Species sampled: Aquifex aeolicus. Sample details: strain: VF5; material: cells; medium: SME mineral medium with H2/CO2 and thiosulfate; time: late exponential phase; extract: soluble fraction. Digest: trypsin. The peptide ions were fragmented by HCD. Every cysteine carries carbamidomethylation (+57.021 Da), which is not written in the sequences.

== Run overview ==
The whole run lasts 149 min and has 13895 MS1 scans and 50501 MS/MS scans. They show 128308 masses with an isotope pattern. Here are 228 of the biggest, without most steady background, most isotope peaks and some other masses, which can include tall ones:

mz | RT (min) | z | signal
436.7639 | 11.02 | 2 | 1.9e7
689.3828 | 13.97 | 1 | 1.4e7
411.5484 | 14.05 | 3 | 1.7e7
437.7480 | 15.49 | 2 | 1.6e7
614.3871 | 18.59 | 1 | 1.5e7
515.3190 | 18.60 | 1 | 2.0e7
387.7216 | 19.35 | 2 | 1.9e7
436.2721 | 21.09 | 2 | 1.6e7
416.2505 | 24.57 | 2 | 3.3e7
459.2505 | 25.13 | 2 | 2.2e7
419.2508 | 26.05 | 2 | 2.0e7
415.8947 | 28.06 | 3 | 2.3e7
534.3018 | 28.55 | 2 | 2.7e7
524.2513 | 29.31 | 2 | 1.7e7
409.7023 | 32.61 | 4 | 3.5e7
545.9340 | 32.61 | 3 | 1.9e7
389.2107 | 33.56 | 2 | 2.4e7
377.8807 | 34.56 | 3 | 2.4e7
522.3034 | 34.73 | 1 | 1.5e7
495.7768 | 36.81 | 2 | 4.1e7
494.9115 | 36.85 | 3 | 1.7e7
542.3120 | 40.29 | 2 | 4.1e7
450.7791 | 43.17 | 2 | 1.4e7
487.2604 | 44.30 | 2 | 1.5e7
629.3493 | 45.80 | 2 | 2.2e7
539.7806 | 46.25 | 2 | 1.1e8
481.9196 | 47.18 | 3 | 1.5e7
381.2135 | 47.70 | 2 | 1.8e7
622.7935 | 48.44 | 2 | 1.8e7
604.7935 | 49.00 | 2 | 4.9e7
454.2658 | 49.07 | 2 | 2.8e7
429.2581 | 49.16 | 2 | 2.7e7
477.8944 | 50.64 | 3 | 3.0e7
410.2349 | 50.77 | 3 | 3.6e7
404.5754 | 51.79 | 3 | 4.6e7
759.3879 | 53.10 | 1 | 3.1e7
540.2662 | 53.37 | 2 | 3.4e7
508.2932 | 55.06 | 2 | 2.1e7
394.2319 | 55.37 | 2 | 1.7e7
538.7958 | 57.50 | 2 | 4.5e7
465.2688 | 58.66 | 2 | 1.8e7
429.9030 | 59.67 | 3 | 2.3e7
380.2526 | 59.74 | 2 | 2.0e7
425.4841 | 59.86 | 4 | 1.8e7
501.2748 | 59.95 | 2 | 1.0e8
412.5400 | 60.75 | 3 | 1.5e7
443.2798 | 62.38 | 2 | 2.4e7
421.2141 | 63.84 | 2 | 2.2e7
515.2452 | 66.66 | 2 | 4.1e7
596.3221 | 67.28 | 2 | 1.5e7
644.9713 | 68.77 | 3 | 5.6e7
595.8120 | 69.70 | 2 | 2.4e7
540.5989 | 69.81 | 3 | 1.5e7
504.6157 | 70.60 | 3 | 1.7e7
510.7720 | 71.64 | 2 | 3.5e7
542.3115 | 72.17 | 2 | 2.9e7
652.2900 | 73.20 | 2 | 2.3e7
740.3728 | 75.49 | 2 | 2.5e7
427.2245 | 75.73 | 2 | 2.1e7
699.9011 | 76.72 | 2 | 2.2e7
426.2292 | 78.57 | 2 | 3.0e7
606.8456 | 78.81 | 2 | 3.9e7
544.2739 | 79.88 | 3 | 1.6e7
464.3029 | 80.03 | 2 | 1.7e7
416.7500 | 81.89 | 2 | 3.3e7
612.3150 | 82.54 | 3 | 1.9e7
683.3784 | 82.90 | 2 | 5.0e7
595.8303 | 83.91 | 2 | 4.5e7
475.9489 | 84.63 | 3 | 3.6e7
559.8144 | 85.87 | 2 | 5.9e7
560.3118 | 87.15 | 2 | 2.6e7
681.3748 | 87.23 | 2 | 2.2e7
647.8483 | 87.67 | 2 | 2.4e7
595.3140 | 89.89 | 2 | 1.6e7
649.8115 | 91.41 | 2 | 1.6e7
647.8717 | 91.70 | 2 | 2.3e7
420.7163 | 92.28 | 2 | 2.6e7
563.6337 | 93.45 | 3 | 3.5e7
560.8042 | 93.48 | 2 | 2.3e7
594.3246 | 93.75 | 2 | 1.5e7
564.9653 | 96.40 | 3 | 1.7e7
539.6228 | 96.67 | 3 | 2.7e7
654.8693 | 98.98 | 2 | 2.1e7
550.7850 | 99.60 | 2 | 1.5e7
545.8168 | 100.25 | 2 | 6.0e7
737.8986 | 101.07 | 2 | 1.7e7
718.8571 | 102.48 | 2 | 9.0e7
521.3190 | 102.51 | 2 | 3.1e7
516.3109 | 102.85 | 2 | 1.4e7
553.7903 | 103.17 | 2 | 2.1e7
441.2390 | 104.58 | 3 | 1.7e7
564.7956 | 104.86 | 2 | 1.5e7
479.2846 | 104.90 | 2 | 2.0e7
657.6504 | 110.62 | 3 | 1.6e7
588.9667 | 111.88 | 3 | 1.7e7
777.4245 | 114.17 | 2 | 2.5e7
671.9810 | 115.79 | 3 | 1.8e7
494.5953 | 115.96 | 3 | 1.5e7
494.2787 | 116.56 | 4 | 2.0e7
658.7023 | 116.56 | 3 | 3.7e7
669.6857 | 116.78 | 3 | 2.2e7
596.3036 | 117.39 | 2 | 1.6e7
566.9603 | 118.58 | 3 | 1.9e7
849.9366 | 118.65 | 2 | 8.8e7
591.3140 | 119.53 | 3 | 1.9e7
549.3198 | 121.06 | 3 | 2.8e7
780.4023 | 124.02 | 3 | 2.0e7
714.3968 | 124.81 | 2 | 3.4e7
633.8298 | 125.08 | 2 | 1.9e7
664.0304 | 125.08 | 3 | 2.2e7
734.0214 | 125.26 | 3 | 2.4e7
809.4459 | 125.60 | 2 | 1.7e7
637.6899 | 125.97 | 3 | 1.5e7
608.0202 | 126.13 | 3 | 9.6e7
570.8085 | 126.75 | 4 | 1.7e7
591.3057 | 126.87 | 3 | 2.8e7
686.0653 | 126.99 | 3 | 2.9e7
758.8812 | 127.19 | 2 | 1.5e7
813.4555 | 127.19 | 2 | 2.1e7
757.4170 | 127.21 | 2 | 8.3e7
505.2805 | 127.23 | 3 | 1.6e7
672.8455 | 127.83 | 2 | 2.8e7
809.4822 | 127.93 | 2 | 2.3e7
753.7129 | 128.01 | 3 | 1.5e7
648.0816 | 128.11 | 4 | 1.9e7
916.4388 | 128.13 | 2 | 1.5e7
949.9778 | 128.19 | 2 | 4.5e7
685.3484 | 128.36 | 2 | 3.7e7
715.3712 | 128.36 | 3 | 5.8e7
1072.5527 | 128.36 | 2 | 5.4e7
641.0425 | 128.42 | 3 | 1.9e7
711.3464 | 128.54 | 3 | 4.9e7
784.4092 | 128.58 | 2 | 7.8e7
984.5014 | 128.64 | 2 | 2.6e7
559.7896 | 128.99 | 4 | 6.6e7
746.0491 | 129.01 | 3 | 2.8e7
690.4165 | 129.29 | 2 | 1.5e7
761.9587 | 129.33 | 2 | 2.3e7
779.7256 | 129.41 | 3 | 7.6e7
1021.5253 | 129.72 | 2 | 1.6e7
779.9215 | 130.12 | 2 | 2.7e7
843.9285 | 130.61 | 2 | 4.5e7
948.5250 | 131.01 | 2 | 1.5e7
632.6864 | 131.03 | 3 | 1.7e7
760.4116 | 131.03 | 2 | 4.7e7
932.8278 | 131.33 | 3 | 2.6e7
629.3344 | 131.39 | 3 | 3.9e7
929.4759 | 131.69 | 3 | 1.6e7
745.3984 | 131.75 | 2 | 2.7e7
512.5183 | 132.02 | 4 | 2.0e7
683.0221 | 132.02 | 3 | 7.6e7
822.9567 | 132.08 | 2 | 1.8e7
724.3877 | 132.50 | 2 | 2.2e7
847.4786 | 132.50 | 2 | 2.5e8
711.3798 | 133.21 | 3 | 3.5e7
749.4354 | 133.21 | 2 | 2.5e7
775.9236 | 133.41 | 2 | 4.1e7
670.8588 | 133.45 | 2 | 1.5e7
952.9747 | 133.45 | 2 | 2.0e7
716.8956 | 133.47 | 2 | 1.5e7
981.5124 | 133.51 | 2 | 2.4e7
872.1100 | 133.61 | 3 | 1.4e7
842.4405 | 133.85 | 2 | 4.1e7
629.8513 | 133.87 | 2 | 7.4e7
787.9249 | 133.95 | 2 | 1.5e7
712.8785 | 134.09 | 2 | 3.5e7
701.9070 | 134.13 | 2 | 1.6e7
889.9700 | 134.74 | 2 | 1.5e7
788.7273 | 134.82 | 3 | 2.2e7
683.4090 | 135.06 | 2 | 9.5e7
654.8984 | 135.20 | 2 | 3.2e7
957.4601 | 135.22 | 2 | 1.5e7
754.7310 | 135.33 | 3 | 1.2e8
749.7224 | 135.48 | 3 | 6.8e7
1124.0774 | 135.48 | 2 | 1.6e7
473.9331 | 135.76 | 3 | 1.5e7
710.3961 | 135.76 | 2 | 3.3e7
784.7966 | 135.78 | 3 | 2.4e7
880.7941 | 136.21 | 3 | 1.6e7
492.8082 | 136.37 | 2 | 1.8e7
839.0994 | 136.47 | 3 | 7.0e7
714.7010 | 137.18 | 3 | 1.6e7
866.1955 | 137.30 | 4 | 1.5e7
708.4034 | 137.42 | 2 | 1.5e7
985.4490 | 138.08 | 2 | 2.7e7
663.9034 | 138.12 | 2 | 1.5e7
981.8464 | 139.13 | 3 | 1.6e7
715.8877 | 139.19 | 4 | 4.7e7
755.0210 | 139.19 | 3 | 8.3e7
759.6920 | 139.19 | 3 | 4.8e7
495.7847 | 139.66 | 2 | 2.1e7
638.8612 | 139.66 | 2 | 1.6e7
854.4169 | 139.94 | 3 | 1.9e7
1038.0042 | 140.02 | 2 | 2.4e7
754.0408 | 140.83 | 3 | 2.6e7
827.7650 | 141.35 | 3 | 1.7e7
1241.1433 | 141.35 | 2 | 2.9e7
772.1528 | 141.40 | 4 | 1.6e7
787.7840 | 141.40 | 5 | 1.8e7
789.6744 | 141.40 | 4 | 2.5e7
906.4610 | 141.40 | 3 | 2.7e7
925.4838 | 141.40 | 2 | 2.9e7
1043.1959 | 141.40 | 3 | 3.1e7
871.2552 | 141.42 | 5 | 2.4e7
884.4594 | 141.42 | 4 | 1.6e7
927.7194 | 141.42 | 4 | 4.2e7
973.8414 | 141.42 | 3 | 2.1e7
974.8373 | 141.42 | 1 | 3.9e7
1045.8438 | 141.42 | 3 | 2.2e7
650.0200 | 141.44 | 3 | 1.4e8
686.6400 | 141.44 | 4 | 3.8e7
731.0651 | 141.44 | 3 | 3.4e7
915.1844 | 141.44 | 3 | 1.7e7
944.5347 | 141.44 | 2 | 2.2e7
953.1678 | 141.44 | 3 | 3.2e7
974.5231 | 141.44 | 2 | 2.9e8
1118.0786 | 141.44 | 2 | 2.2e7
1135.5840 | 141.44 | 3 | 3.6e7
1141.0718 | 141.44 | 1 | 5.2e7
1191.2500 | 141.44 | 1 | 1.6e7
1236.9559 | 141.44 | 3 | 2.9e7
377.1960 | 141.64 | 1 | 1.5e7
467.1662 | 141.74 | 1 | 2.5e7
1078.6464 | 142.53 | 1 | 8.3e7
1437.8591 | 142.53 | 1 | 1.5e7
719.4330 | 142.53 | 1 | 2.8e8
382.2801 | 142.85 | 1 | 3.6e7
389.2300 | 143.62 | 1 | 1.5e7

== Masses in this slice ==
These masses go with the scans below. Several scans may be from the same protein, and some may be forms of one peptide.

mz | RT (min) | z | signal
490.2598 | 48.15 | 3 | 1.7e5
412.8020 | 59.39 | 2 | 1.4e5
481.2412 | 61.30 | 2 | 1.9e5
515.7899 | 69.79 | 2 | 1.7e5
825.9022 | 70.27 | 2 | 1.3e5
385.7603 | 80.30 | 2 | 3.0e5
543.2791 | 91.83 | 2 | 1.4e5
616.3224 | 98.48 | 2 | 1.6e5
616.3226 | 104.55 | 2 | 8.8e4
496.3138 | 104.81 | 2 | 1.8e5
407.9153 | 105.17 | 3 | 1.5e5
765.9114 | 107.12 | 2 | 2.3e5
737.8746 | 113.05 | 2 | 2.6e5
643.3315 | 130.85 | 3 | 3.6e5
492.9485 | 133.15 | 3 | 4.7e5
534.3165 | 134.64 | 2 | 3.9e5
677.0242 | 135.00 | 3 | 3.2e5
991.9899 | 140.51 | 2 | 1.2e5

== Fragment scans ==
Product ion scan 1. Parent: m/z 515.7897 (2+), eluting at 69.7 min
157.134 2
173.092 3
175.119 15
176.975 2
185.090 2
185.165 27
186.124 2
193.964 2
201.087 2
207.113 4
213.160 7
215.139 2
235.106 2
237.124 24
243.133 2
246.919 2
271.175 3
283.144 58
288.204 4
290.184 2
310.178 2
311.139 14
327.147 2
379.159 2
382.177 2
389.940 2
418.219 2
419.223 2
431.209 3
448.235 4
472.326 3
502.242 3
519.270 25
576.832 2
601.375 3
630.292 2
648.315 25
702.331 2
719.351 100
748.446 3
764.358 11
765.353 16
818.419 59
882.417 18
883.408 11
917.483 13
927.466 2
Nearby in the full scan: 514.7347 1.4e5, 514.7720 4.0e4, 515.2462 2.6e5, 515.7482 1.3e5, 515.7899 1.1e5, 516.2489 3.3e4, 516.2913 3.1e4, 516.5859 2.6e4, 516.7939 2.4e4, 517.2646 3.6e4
Matched peaks: 175.119 -> y1, 288.204 -> y2, 472.326 -> y4, 601.375 -> y5, 818.419 -> y7, 917.483 -> y8, 213.160 -> b2, 630.292 -> b6, 271.175 -> y2-NH3, 185.165 -> a2
Potential peptides:
1. IVGCEALIR (99%)
Protein: Uncharacterized protein (aq_1151, O67220)
Likely interfering peptide: FYAEACLR [z=2] - 311.139 -> b2, 382.177 -> b3, 448.235 -> y3, 519.270 -> y4, 648.315 -> y5, 719.351 -> y6, 882.417 -> y7

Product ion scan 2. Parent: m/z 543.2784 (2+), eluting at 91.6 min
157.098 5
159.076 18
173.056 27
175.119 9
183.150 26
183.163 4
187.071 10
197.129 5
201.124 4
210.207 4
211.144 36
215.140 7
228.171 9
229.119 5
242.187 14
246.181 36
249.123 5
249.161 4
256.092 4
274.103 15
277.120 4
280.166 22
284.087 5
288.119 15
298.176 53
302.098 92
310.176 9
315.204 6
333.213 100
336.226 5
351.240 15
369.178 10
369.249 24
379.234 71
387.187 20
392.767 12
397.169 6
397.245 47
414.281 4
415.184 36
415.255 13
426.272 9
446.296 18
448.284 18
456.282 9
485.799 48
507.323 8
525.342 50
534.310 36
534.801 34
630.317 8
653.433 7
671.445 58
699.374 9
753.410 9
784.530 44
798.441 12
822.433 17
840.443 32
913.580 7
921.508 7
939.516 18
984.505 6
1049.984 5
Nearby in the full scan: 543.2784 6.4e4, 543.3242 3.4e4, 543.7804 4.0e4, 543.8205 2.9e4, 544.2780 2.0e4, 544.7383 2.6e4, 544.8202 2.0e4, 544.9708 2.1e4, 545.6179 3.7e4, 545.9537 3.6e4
Matched peaks: 310.176 -> y2, 699.374 -> y5, 798.441 -> y6, 984.505 -> y8, 159.076 -> b2, 288.119 -> b3, 387.187 -> b4, 369.178 -> b4-H2O
Potential peptides:
1. TGEVFELYK (90%)
Protein: DEAD/DEAH box helicase (aq_1328, O67347)

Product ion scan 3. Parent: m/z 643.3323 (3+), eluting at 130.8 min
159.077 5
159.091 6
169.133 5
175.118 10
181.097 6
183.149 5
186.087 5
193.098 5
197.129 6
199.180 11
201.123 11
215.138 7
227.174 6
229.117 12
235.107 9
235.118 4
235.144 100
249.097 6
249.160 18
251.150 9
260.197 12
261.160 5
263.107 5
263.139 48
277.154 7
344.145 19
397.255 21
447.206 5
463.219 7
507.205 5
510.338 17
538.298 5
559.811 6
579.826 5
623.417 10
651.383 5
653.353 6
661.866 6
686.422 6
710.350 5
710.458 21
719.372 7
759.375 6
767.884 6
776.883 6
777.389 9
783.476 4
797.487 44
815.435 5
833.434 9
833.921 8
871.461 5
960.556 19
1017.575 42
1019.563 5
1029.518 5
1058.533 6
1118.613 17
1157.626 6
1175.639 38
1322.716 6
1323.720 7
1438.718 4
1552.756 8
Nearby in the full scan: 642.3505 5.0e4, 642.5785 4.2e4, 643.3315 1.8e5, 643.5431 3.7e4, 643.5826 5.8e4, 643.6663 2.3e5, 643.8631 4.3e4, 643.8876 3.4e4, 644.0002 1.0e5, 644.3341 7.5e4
Matched peaks: 260.197 -> y2, 397.255 -> y3, 510.338 -> y4, 623.417 -> y5, 710.458 -> y6, 797.487 -> y7, 960.556 -> y8, 1017.575 -> y9, 1118.613 -> y10, 559.811 -> y10 2+, 1175.639 -> y11, 1322.716 -> y12, 661.866 -> y12 2+, 719.372 -> y13 2+, 1552.756 -> y14, 776.883 -> y14 2+, 833.434 -> y15 2+, 263.139 -> b2, 1157.626 -> y11-H2O, 653.353 -> y12-NH3 2+, 767.884 -> y14-H2O 2+, 235.144 -> a2, 159.077 -> int GT, 199.180 -> int IL-CO, 201.123 -> int SI, 227.174 -> int IL, 229.117 -> int ID, 249.160 -> int YI-CO, 251.150 -> int LH, 277.154 -> int YI, 344.145 -> int IDD, 507.205 -> int YIDD, 777.389 -> y14 2+ 13C, 1323.720 -> y12 13C
Potential peptides:
1. VYIDDFGTGYSSILHLK (99%)
Protein: Uncharacterized protein (aq_1151, O67220)

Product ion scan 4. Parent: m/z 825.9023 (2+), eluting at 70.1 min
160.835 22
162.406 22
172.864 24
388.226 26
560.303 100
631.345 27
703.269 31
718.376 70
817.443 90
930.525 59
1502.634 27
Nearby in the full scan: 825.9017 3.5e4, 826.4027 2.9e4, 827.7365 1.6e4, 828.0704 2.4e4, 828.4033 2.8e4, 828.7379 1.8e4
Matched peaks: 560.303 -> y6, 631.345 -> y7, 718.376 -> y8, 817.443 -> y9, 930.525 -> y10, 703.269 -> b7-H2O
Potential peptides:
1. EYEGGNALVSAPTSAGK (90%)
Protein: DEAD/DEAH box helicase (aq_1328, O67347)

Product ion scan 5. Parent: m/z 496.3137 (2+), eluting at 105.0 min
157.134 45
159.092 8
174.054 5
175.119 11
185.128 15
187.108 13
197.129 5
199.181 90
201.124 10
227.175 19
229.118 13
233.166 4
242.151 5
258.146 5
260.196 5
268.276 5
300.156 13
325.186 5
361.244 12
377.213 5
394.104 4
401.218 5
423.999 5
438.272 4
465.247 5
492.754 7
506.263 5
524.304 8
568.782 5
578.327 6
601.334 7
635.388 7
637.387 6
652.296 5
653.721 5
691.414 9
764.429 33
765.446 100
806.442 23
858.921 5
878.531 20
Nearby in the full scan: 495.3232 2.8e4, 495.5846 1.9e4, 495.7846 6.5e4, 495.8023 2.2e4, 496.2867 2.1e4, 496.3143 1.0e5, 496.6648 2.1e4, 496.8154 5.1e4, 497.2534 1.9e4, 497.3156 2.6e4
Matched peaks: 260.196 -> y2, 361.244 -> y3, 524.304 -> y4, 637.387 -> y5, 765.446 -> y7, 878.531 -> y8, 227.175 -> b2, 199.181 -> a2, 157.134 -> int AL-CO, 185.128 -> int AL, 242.151 -> int LGA
Potential peptides:
1. LLGALYTLK (99%)
Protein: DEAD/DEAH box helicase (aq_1328, O67347)

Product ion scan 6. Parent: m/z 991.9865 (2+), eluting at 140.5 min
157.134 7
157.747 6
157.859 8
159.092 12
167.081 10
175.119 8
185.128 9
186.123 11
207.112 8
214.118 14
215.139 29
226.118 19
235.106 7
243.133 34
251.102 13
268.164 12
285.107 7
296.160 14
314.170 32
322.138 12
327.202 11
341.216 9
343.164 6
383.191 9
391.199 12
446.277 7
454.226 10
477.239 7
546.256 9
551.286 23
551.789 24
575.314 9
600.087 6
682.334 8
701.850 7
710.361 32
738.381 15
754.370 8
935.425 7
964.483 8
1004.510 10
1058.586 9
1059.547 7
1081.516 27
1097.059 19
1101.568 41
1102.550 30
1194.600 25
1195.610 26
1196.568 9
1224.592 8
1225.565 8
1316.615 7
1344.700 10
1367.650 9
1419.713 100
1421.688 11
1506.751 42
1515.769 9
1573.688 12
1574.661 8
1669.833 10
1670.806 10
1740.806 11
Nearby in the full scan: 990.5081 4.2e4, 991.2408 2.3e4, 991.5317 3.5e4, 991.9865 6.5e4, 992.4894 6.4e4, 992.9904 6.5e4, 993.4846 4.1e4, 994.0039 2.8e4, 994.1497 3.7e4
Matched peaks: 446.277 -> y3, 575.314 -> y4, 738.381 -> y5, 1081.516 -> y8, 1194.600 -> y9, 1419.713 -> y11, 710.361 -> y11 2+, 1506.751 -> y12, 1669.833 -> y13, 243.133 -> b2, 314.170 -> b3, 477.239 -> b4, 701.850 -> y11-NH3 2+, 296.160 -> b3-H2O, 546.256 -> b5-H2O, 215.139 -> a2, 157.134 -> int LA-CO, 185.128 -> int LA, 207.112 -> int AY-CO, 226.118 -> int PQ, 235.106 -> int AY, 251.102 -> int YS, 322.138 -> int AYS, 454.226 -> int PQID, 159.092 -> imm W, 1195.610 -> y9 13C
Potential peptides:
1. ELAYSPQIDEVYEWLK (99%)
Protein: DEAD/DEAH box helicase (aq_1328, O67347)

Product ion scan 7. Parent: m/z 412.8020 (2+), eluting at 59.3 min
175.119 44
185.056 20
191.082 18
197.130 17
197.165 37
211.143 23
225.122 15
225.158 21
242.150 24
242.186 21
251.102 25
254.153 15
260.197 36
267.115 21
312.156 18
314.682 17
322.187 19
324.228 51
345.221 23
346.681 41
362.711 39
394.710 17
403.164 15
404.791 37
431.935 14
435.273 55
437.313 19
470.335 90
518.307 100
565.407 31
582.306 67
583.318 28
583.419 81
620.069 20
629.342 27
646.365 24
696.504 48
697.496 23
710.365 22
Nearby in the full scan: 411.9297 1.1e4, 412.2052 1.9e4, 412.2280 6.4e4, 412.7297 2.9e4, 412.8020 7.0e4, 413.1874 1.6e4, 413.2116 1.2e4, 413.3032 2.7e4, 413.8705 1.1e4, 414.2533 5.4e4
Matched peaks: 260.197 -> y2, 470.335 -> y4, 583.419 -> y5, 696.504 -> y6, 242.186 -> b2, 565.407 -> b5, 225.158 -> b2-NH3, 324.228 -> int IIP, 437.313 -> int IIPL
Potential peptides:
1. KIIPLIK (90%)
Protein: DEAD/DEAH box helicase (aq_1328, O67347)

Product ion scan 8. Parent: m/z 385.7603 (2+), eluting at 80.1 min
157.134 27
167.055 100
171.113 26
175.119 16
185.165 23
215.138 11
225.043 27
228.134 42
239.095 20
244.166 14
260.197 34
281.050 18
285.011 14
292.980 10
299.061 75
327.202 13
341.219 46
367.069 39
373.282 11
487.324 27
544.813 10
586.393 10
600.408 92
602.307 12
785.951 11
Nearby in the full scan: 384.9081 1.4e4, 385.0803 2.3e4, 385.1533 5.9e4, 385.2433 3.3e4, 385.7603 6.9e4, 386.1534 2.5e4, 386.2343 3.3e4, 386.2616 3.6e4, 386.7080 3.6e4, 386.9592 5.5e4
Matched peaks: 260.197 -> y2, 373.282 -> y3, 487.324 -> y4, 244.166 -> y4 2+, 600.408 -> y5, 171.113 -> b2, 327.202 -> int VLN, 341.219 -> int LNL
Potential peptides:
1. AVLNLLK (95%)
Protein: DEAD/DEAH box helicase (aq_1328, O67347)

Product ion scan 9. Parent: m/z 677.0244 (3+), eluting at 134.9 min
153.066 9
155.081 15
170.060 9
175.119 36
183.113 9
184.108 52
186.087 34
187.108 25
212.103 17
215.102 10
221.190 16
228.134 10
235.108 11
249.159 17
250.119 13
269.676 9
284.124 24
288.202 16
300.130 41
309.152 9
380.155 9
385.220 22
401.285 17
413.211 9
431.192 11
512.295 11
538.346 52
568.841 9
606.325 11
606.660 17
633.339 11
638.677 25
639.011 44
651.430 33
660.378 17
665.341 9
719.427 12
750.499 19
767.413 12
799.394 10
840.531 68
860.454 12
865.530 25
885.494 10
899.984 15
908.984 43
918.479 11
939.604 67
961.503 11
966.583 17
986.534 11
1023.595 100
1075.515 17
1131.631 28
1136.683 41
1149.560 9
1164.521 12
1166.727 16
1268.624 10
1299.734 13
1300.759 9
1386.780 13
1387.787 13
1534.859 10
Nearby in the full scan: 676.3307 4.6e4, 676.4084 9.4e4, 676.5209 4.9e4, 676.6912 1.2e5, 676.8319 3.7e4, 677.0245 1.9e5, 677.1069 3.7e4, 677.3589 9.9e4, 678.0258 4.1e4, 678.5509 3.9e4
Matched peaks: 175.119 -> y1, 288.202 -> y2, 401.285 -> y3, 538.346 -> y4, 269.676 -> y4 2+, 651.430 -> y5, 750.499 -> y6, 865.530 -> y7, 966.583 -> y8, 1023.595 -> y9, 512.295 -> y9 2+, 1136.683 -> y10, 568.841 -> y10 2+, 1299.734 -> y11, 1386.780 -> y12, 767.413 -> y13 2+, 860.454 -> y15 2+, 908.984 -> y16 2+, 606.325 -> y16 3+, 638.677 -> y17 3+, 212.103 -> b2, 309.152 -> b3, 899.984 -> y16-H2O 2+, 918.479 -> b17-H2O 2+, 184.108 -> a2, 155.081 -> int PG, 187.108 -> int DV-CO, 215.102 -> int DV, 235.108 -> int FS, 284.124 -> int PGE, 431.192 -> int PGEF, 606.660 -> y16 3+ 13C, 639.011 -> y17 3+ 13C, 1387.787 -> y12 13C
Potential peptides:
1. NPPGEFSYLGTDVLHLIR at M+1 (99%)
Protein: DEAD/DEAH box helicase (aq_1328, O67347)

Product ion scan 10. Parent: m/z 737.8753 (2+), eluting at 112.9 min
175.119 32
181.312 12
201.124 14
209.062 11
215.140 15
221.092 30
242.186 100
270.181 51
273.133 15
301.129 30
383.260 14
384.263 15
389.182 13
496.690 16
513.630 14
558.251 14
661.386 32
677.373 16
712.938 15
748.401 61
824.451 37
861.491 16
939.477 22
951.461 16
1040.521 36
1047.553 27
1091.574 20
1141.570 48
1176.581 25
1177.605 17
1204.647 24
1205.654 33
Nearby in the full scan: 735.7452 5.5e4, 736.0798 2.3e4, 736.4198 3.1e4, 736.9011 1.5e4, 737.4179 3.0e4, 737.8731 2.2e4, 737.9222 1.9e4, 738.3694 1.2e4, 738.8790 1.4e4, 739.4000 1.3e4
Matched peaks: 661.386 -> y7, 824.451 -> y8, 939.477 -> y9, 1040.521 -> y10, 1141.570 -> y11, 221.092 -> b2, 242.186 -> y2-H2O
Potential peptides:
1. YGLTTDYSSLGGLK (90%)
Protein: DEAD/DEAH box helicase (aq_1328, O67347)

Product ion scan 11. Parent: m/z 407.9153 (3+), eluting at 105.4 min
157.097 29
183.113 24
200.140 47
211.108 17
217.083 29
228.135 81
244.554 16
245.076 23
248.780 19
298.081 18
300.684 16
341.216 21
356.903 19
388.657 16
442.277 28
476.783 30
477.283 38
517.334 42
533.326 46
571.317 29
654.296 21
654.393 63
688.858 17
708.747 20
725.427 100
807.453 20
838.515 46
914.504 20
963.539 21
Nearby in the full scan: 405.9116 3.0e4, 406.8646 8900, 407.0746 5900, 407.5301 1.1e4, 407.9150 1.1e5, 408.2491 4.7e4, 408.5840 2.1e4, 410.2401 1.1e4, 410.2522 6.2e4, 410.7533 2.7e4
Matched peaks: 517.334 -> y5, 654.393 -> y6, 725.427 -> y7, 838.515 -> y8, 476.783 -> y9 2+, 533.326 -> y10 2+, 157.097 -> b2, 341.216 -> int INL
Potential peptides:
1. GVINLAHSLGLK (99%)
Protein: Uncharacterized protein (aq_1151, O67220)

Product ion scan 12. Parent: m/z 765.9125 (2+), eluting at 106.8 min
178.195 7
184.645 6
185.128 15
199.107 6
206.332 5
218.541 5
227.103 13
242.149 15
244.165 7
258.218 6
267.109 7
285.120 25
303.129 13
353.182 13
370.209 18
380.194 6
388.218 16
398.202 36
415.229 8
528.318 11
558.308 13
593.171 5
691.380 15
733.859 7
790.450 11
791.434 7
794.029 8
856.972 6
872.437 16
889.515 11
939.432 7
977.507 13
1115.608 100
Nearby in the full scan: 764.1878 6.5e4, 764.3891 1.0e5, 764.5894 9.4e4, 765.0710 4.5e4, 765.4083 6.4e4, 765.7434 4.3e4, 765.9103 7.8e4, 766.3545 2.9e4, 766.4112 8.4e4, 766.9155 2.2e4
Matched peaks: 244.165 -> y2, 415.229 -> y4, 528.318 -> y5, 691.380 -> y6, 790.450 -> y7, 889.515 -> y8, 1115.608 -> y10, 558.308 -> y10 2+, 303.129 -> b4, 285.120 -> b4-H2O, 398.202 -> b5-H2O, 199.107 -> int PE-CO, 227.103 -> int PE
Potential peptides:
1. GSGTLPEVVYLGNPK (99%)
Protein: Uncharacterized protein (aq_1151, O67220)

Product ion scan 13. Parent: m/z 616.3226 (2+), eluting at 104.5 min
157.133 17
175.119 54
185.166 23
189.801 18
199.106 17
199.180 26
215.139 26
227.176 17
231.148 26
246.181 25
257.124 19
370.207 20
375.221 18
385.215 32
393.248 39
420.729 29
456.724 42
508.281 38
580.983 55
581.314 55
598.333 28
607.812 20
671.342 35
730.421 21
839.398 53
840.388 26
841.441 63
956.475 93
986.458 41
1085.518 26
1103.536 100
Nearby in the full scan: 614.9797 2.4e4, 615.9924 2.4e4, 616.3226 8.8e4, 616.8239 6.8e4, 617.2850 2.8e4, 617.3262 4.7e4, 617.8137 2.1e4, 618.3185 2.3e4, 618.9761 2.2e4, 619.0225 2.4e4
Matched peaks: 246.181 -> y2, 393.248 -> y3, 508.281 -> y4, 671.342 -> y5, 841.441 -> y7, 956.475 -> y8, 1103.536 -> y9, 839.398 -> b7, 986.458 -> b8, 1085.518 -> b9, 607.812 -> p-NH3 2+
Potential peptides:
1. KFDGLYDFVK (99%)
Protein: DEAD/DEAH box helicase (aq_1328, O67347)

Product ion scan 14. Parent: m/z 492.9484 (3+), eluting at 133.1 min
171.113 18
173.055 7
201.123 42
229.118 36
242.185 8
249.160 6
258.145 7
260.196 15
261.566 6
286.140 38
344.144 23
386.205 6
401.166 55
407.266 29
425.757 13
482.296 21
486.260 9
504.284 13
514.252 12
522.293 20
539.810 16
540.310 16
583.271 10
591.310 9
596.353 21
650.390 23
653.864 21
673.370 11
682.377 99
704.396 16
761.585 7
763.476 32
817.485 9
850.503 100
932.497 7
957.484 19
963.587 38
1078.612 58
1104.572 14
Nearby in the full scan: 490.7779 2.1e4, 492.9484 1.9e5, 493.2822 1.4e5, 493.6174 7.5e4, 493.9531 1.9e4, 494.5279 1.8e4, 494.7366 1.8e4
Matched peaks: 260.196 -> y2, 407.266 -> y3, 522.293 -> y4, 650.390 -> y5, 763.476 -> y6, 850.503 -> y7, 425.757 -> y7 2+, 963.587 -> y8, 482.296 -> y8 2+, 1078.612 -> y9, 539.810 -> y9 2+, 596.353 -> y10 2+, 653.864 -> y11 2+, 682.377 -> y12 2+, 171.113 -> b2, 286.140 -> b3, 514.252 -> b5, 242.185 -> y2-H2O, 504.284 -> y4-H2O, 673.370 -> y12-H2O 2+, 258.145 -> a3, 173.055 -> int GD, 201.123 -> int LS, 229.118 -> int DL, 344.144 -> int DLD, 401.166 -> int GDLD, 540.310 -> y9 2+ 13C
Potential peptides:
1. IGDLDLSLKDFLK (99%)
Protein: DEAD/DEAH box helicase (aq_1328, O67347)

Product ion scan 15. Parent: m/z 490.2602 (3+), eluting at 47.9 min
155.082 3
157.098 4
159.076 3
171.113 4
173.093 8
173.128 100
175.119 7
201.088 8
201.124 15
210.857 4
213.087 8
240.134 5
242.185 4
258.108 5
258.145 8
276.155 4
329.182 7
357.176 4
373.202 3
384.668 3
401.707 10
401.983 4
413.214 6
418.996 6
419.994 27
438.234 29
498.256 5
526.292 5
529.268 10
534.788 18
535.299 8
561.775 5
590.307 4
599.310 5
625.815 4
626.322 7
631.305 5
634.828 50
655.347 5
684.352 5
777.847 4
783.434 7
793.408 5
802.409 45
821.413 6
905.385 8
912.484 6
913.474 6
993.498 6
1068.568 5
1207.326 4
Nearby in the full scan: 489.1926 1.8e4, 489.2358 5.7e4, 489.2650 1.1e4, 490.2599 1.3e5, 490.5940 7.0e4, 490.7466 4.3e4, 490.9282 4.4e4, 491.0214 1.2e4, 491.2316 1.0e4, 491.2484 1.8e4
Matched peaks: 276.155 -> y2, 413.214 -> y3, 526.292 -> y4, 655.347 -> y5, 783.434 -> y6, 912.484 -> y7, 1068.568 -> y9, 534.788 -> y9 2+, 599.310 -> y10 2+, 634.828 -> y11 2+, 684.352 -> y12 2+, 201.124 -> b2, 258.145 -> y2-H2O, 590.307 -> y10-H2O 2+, 625.815 -> y11-H2O 2+, 626.322 -> y11-NH3 2+, 173.128 -> a2, 157.098 -> int GV, 171.113 -> int VA, 173.093 -> int AE-CO, 201.088 -> int AE, 258.108 -> int AEG, 357.176 -> int VAEG
Potential peptides:
1. TVAEGVEKEIHEK (99%)
Protein: Uncharacterized protein (aq_1151, O67220)

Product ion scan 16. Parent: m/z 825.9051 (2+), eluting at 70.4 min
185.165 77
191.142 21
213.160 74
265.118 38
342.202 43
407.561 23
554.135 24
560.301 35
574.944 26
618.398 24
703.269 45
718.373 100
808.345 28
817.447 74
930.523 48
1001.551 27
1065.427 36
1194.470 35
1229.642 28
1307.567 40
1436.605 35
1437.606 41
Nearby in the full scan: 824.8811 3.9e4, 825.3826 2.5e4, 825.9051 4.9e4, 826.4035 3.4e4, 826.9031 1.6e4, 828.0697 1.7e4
The same precursor as scan 4 and at about the same time. Shared peaks include scan 4's y6, y8, y9 and y10.
Matched peaks: 560.301 -> y6, 718.373 -> y8, 817.447 -> y9, 930.523 -> y10, 1001.551 -> y11, 1229.642 -> y14, 703.269 -> b7-H2O, 265.118 -> a2
Potential peptides:
1. EYEGGNALVSAPTSAGK (90%)
Protein: DEAD/DEAH box helicase (aq_1328, O67347)
Likely interfering peptide: VIELEEEERTSDAE [z=2] - 213.160 -> b2, 342.202 -> b3, 1065.427 -> y9, 1194.470 -> y10, 1436.605 -> y12

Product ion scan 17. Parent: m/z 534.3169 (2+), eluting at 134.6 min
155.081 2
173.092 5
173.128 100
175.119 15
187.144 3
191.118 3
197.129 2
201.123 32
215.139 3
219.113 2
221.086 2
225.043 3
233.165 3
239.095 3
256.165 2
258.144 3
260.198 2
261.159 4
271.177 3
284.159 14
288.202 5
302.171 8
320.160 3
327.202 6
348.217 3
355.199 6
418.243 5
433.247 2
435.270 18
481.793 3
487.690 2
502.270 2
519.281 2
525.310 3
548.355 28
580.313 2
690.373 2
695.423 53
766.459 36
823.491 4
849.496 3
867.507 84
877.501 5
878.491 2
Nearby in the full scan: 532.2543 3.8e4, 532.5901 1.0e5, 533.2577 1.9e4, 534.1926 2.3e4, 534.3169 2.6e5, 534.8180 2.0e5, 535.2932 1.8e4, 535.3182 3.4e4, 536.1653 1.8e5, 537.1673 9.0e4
Matched peaks: 175.119 -> y1, 288.202 -> y2, 435.270 -> y3, 548.355 -> y4, 695.423 -> y5, 348.217 -> y5 2+, 766.459 -> y6, 867.507 -> y7, 201.123 -> b2, 302.171 -> b3, 271.177 -> y2-NH3, 418.243 -> y3-NH3, 849.496 -> y7-H2O, 481.793 -> y8-H2O 2+, 284.159 -> b3-H2O, 355.199 -> b4-H2O, 502.270 -> b5-H2O, 173.128 -> a2, 525.310 -> p-H2O 2+, 155.081 -> int TA-H2O, 173.092 -> int TA, 187.144 -> int LT-CO, 191.118 -> int AF-CO, 197.129 -> int LT-H2O, 215.139 -> int LT, 219.113 -> int AF, 233.165 -> int FL-CO, 261.159 -> int FL, 320.160 -> int TAF, 433.247 -> int LTAF
Potential peptides:
1. SLTAFLFLR (99%)
Protein: DEAD/DEAH box helicase (aq_1328, O67347)

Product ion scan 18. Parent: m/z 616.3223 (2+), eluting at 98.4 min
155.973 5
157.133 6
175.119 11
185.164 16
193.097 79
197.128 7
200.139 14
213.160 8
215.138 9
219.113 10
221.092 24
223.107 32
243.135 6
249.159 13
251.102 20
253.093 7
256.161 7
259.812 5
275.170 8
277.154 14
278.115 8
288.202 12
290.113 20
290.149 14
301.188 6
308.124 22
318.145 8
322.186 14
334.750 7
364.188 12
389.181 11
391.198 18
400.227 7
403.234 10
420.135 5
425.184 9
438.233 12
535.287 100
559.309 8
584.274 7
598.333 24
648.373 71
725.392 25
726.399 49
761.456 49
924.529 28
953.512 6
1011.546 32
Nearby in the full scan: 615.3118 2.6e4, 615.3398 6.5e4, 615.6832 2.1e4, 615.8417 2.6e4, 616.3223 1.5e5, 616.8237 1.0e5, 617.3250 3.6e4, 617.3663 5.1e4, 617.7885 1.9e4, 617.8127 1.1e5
Matched peaks: 275.170 -> y3, 438.233 -> y4, 535.287 -> y5, 648.373 -> y6, 761.456 -> y7, 924.529 -> y8, 1011.546 -> y9, 221.092 -> b2, 308.124 -> b3, 584.274 -> b5, 200.139 -> y2-H2O, 290.113 -> b3-H2O, 193.097 -> a2, 223.107 -> int YS-CO, 249.159 -> int YI-CO, 251.102 -> int YS, 277.154 -> int YI, 318.145 -> int PYG, 364.188 -> int SYI, 389.181 -> int PYGA
Potential peptides:
1. GYSYILPYGAK (99%)
Protein: DEAD/DEAH box helicase (aq_1328, O67347)

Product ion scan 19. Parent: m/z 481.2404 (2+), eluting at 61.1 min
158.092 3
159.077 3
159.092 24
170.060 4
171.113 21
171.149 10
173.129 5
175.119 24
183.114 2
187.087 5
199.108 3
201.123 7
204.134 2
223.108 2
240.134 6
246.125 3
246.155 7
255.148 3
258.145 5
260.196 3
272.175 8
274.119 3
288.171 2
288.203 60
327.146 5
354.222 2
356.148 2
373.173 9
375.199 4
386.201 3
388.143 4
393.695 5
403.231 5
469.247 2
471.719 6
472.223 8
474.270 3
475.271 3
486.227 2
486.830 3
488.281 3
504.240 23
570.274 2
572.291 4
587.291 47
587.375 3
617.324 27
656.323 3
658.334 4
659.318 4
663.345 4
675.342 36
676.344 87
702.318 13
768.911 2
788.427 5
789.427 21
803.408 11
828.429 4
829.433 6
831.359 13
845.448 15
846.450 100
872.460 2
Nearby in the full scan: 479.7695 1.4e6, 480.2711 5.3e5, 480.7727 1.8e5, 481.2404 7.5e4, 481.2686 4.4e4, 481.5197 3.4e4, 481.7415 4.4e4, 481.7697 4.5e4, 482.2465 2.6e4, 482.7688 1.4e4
Matched peaks: 175.119 -> y1, 246.155 -> y2, 375.199 -> y3, 504.240 -> y4, 617.324 -> y5, 803.408 -> y6, 159.077 -> b2, 587.291 -> b5, 158.092 -> y1-NH3, 486.227 -> y4-H2O, 393.695 -> y6-NH3 2+, 327.146 -> b3-H2O, 159.092 -> imm W
Potential peptides:
1. ASWIEEAR (99%)
Protein: DEAD/DEAH box helicase (aq_1328, O67347)
Likely interfering peptide: IGISNADIR [z=2] - 171.113 -> b2, 288.203 -> y2, 403.231 -> y3, 474.270 -> y4, 675.342 -> y6, 788.427 -> y7, 845.448 -> y8

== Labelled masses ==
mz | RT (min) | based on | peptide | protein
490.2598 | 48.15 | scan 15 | TVAEGVEKEIHEK | Uncharacterized protein (O67220)
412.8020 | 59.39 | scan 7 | KIIPLIK | DEAD/DEAH box helicase (O67347)
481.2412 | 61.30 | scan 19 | ASWIEEAR | DEAD/DEAH box helicase (O67347)
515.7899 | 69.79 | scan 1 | IVGCEALIR | Uncharacterized protein (O67220)
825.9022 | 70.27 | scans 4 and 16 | EYEGGNALVSAPTSAGK | DEAD/DEAH box helicase (O67347)
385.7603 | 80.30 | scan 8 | AVLNLLK | DEAD/DEAH box helicase (O67347)
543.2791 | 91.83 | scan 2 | TGEVFELYK | DEAD/DEAH box helicase (O67347)
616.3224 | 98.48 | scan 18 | GYSYILPYGAK | DEAD/DEAH box helicase (O67347)
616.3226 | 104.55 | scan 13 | KFDGLYDFVK | DEAD/DEAH box helicase (O67347)
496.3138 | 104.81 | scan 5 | LLGALYTLK | DEAD/DEAH box helicase (O67347)
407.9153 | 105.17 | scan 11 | GVINLAHSLGLK | Uncharacterized protein (O67220)
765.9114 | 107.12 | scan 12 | GSGTLPEVVYLGNPK | Uncharacterized protein (O67220)
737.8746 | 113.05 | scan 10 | YGLTTDYSSLGGLK | DEAD/DEAH box helicase (O67347)
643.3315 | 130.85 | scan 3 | VYIDDFGTGYSSILHLK | Uncharacterized protein (O67220)
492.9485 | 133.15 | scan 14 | IGDLDLSLKDFLK | DEAD/DEAH box helicase (O67347)
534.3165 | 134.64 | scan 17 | SLTAFLFLR | DEAD/DEAH box helicase (O67347)
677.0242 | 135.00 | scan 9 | NPPGEFSYLGTDVLHLIR at M+1 | DEAD/DEAH box helicase (O67347)
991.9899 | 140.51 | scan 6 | ELAYSPQIDEVYEWLK | DEAD/DEAH box helicase (O67347)

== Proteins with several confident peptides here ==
- Scans 1, 3, 11, 12 and 15: 5 peptides of Uncharacterized protein (aq_1151, O67220). These scans cover residues 219-233, 590-598, 710-726 and 755-779 of its 814 residues.
- Scans 2, 4, 5, 6, 7, 8, 9, 10, 13, 14, 16, 17, 18 and 19: 13 peptides of DEAD/DEAH box helicase (aq_1328, O67347). These scans cover residues 60-85, 120-128, 150-157, 224-230, 251-259, 390-400, 460-475, 527-536, 583-600, 608-620, 627-640 and 713-719 of its 764 residues.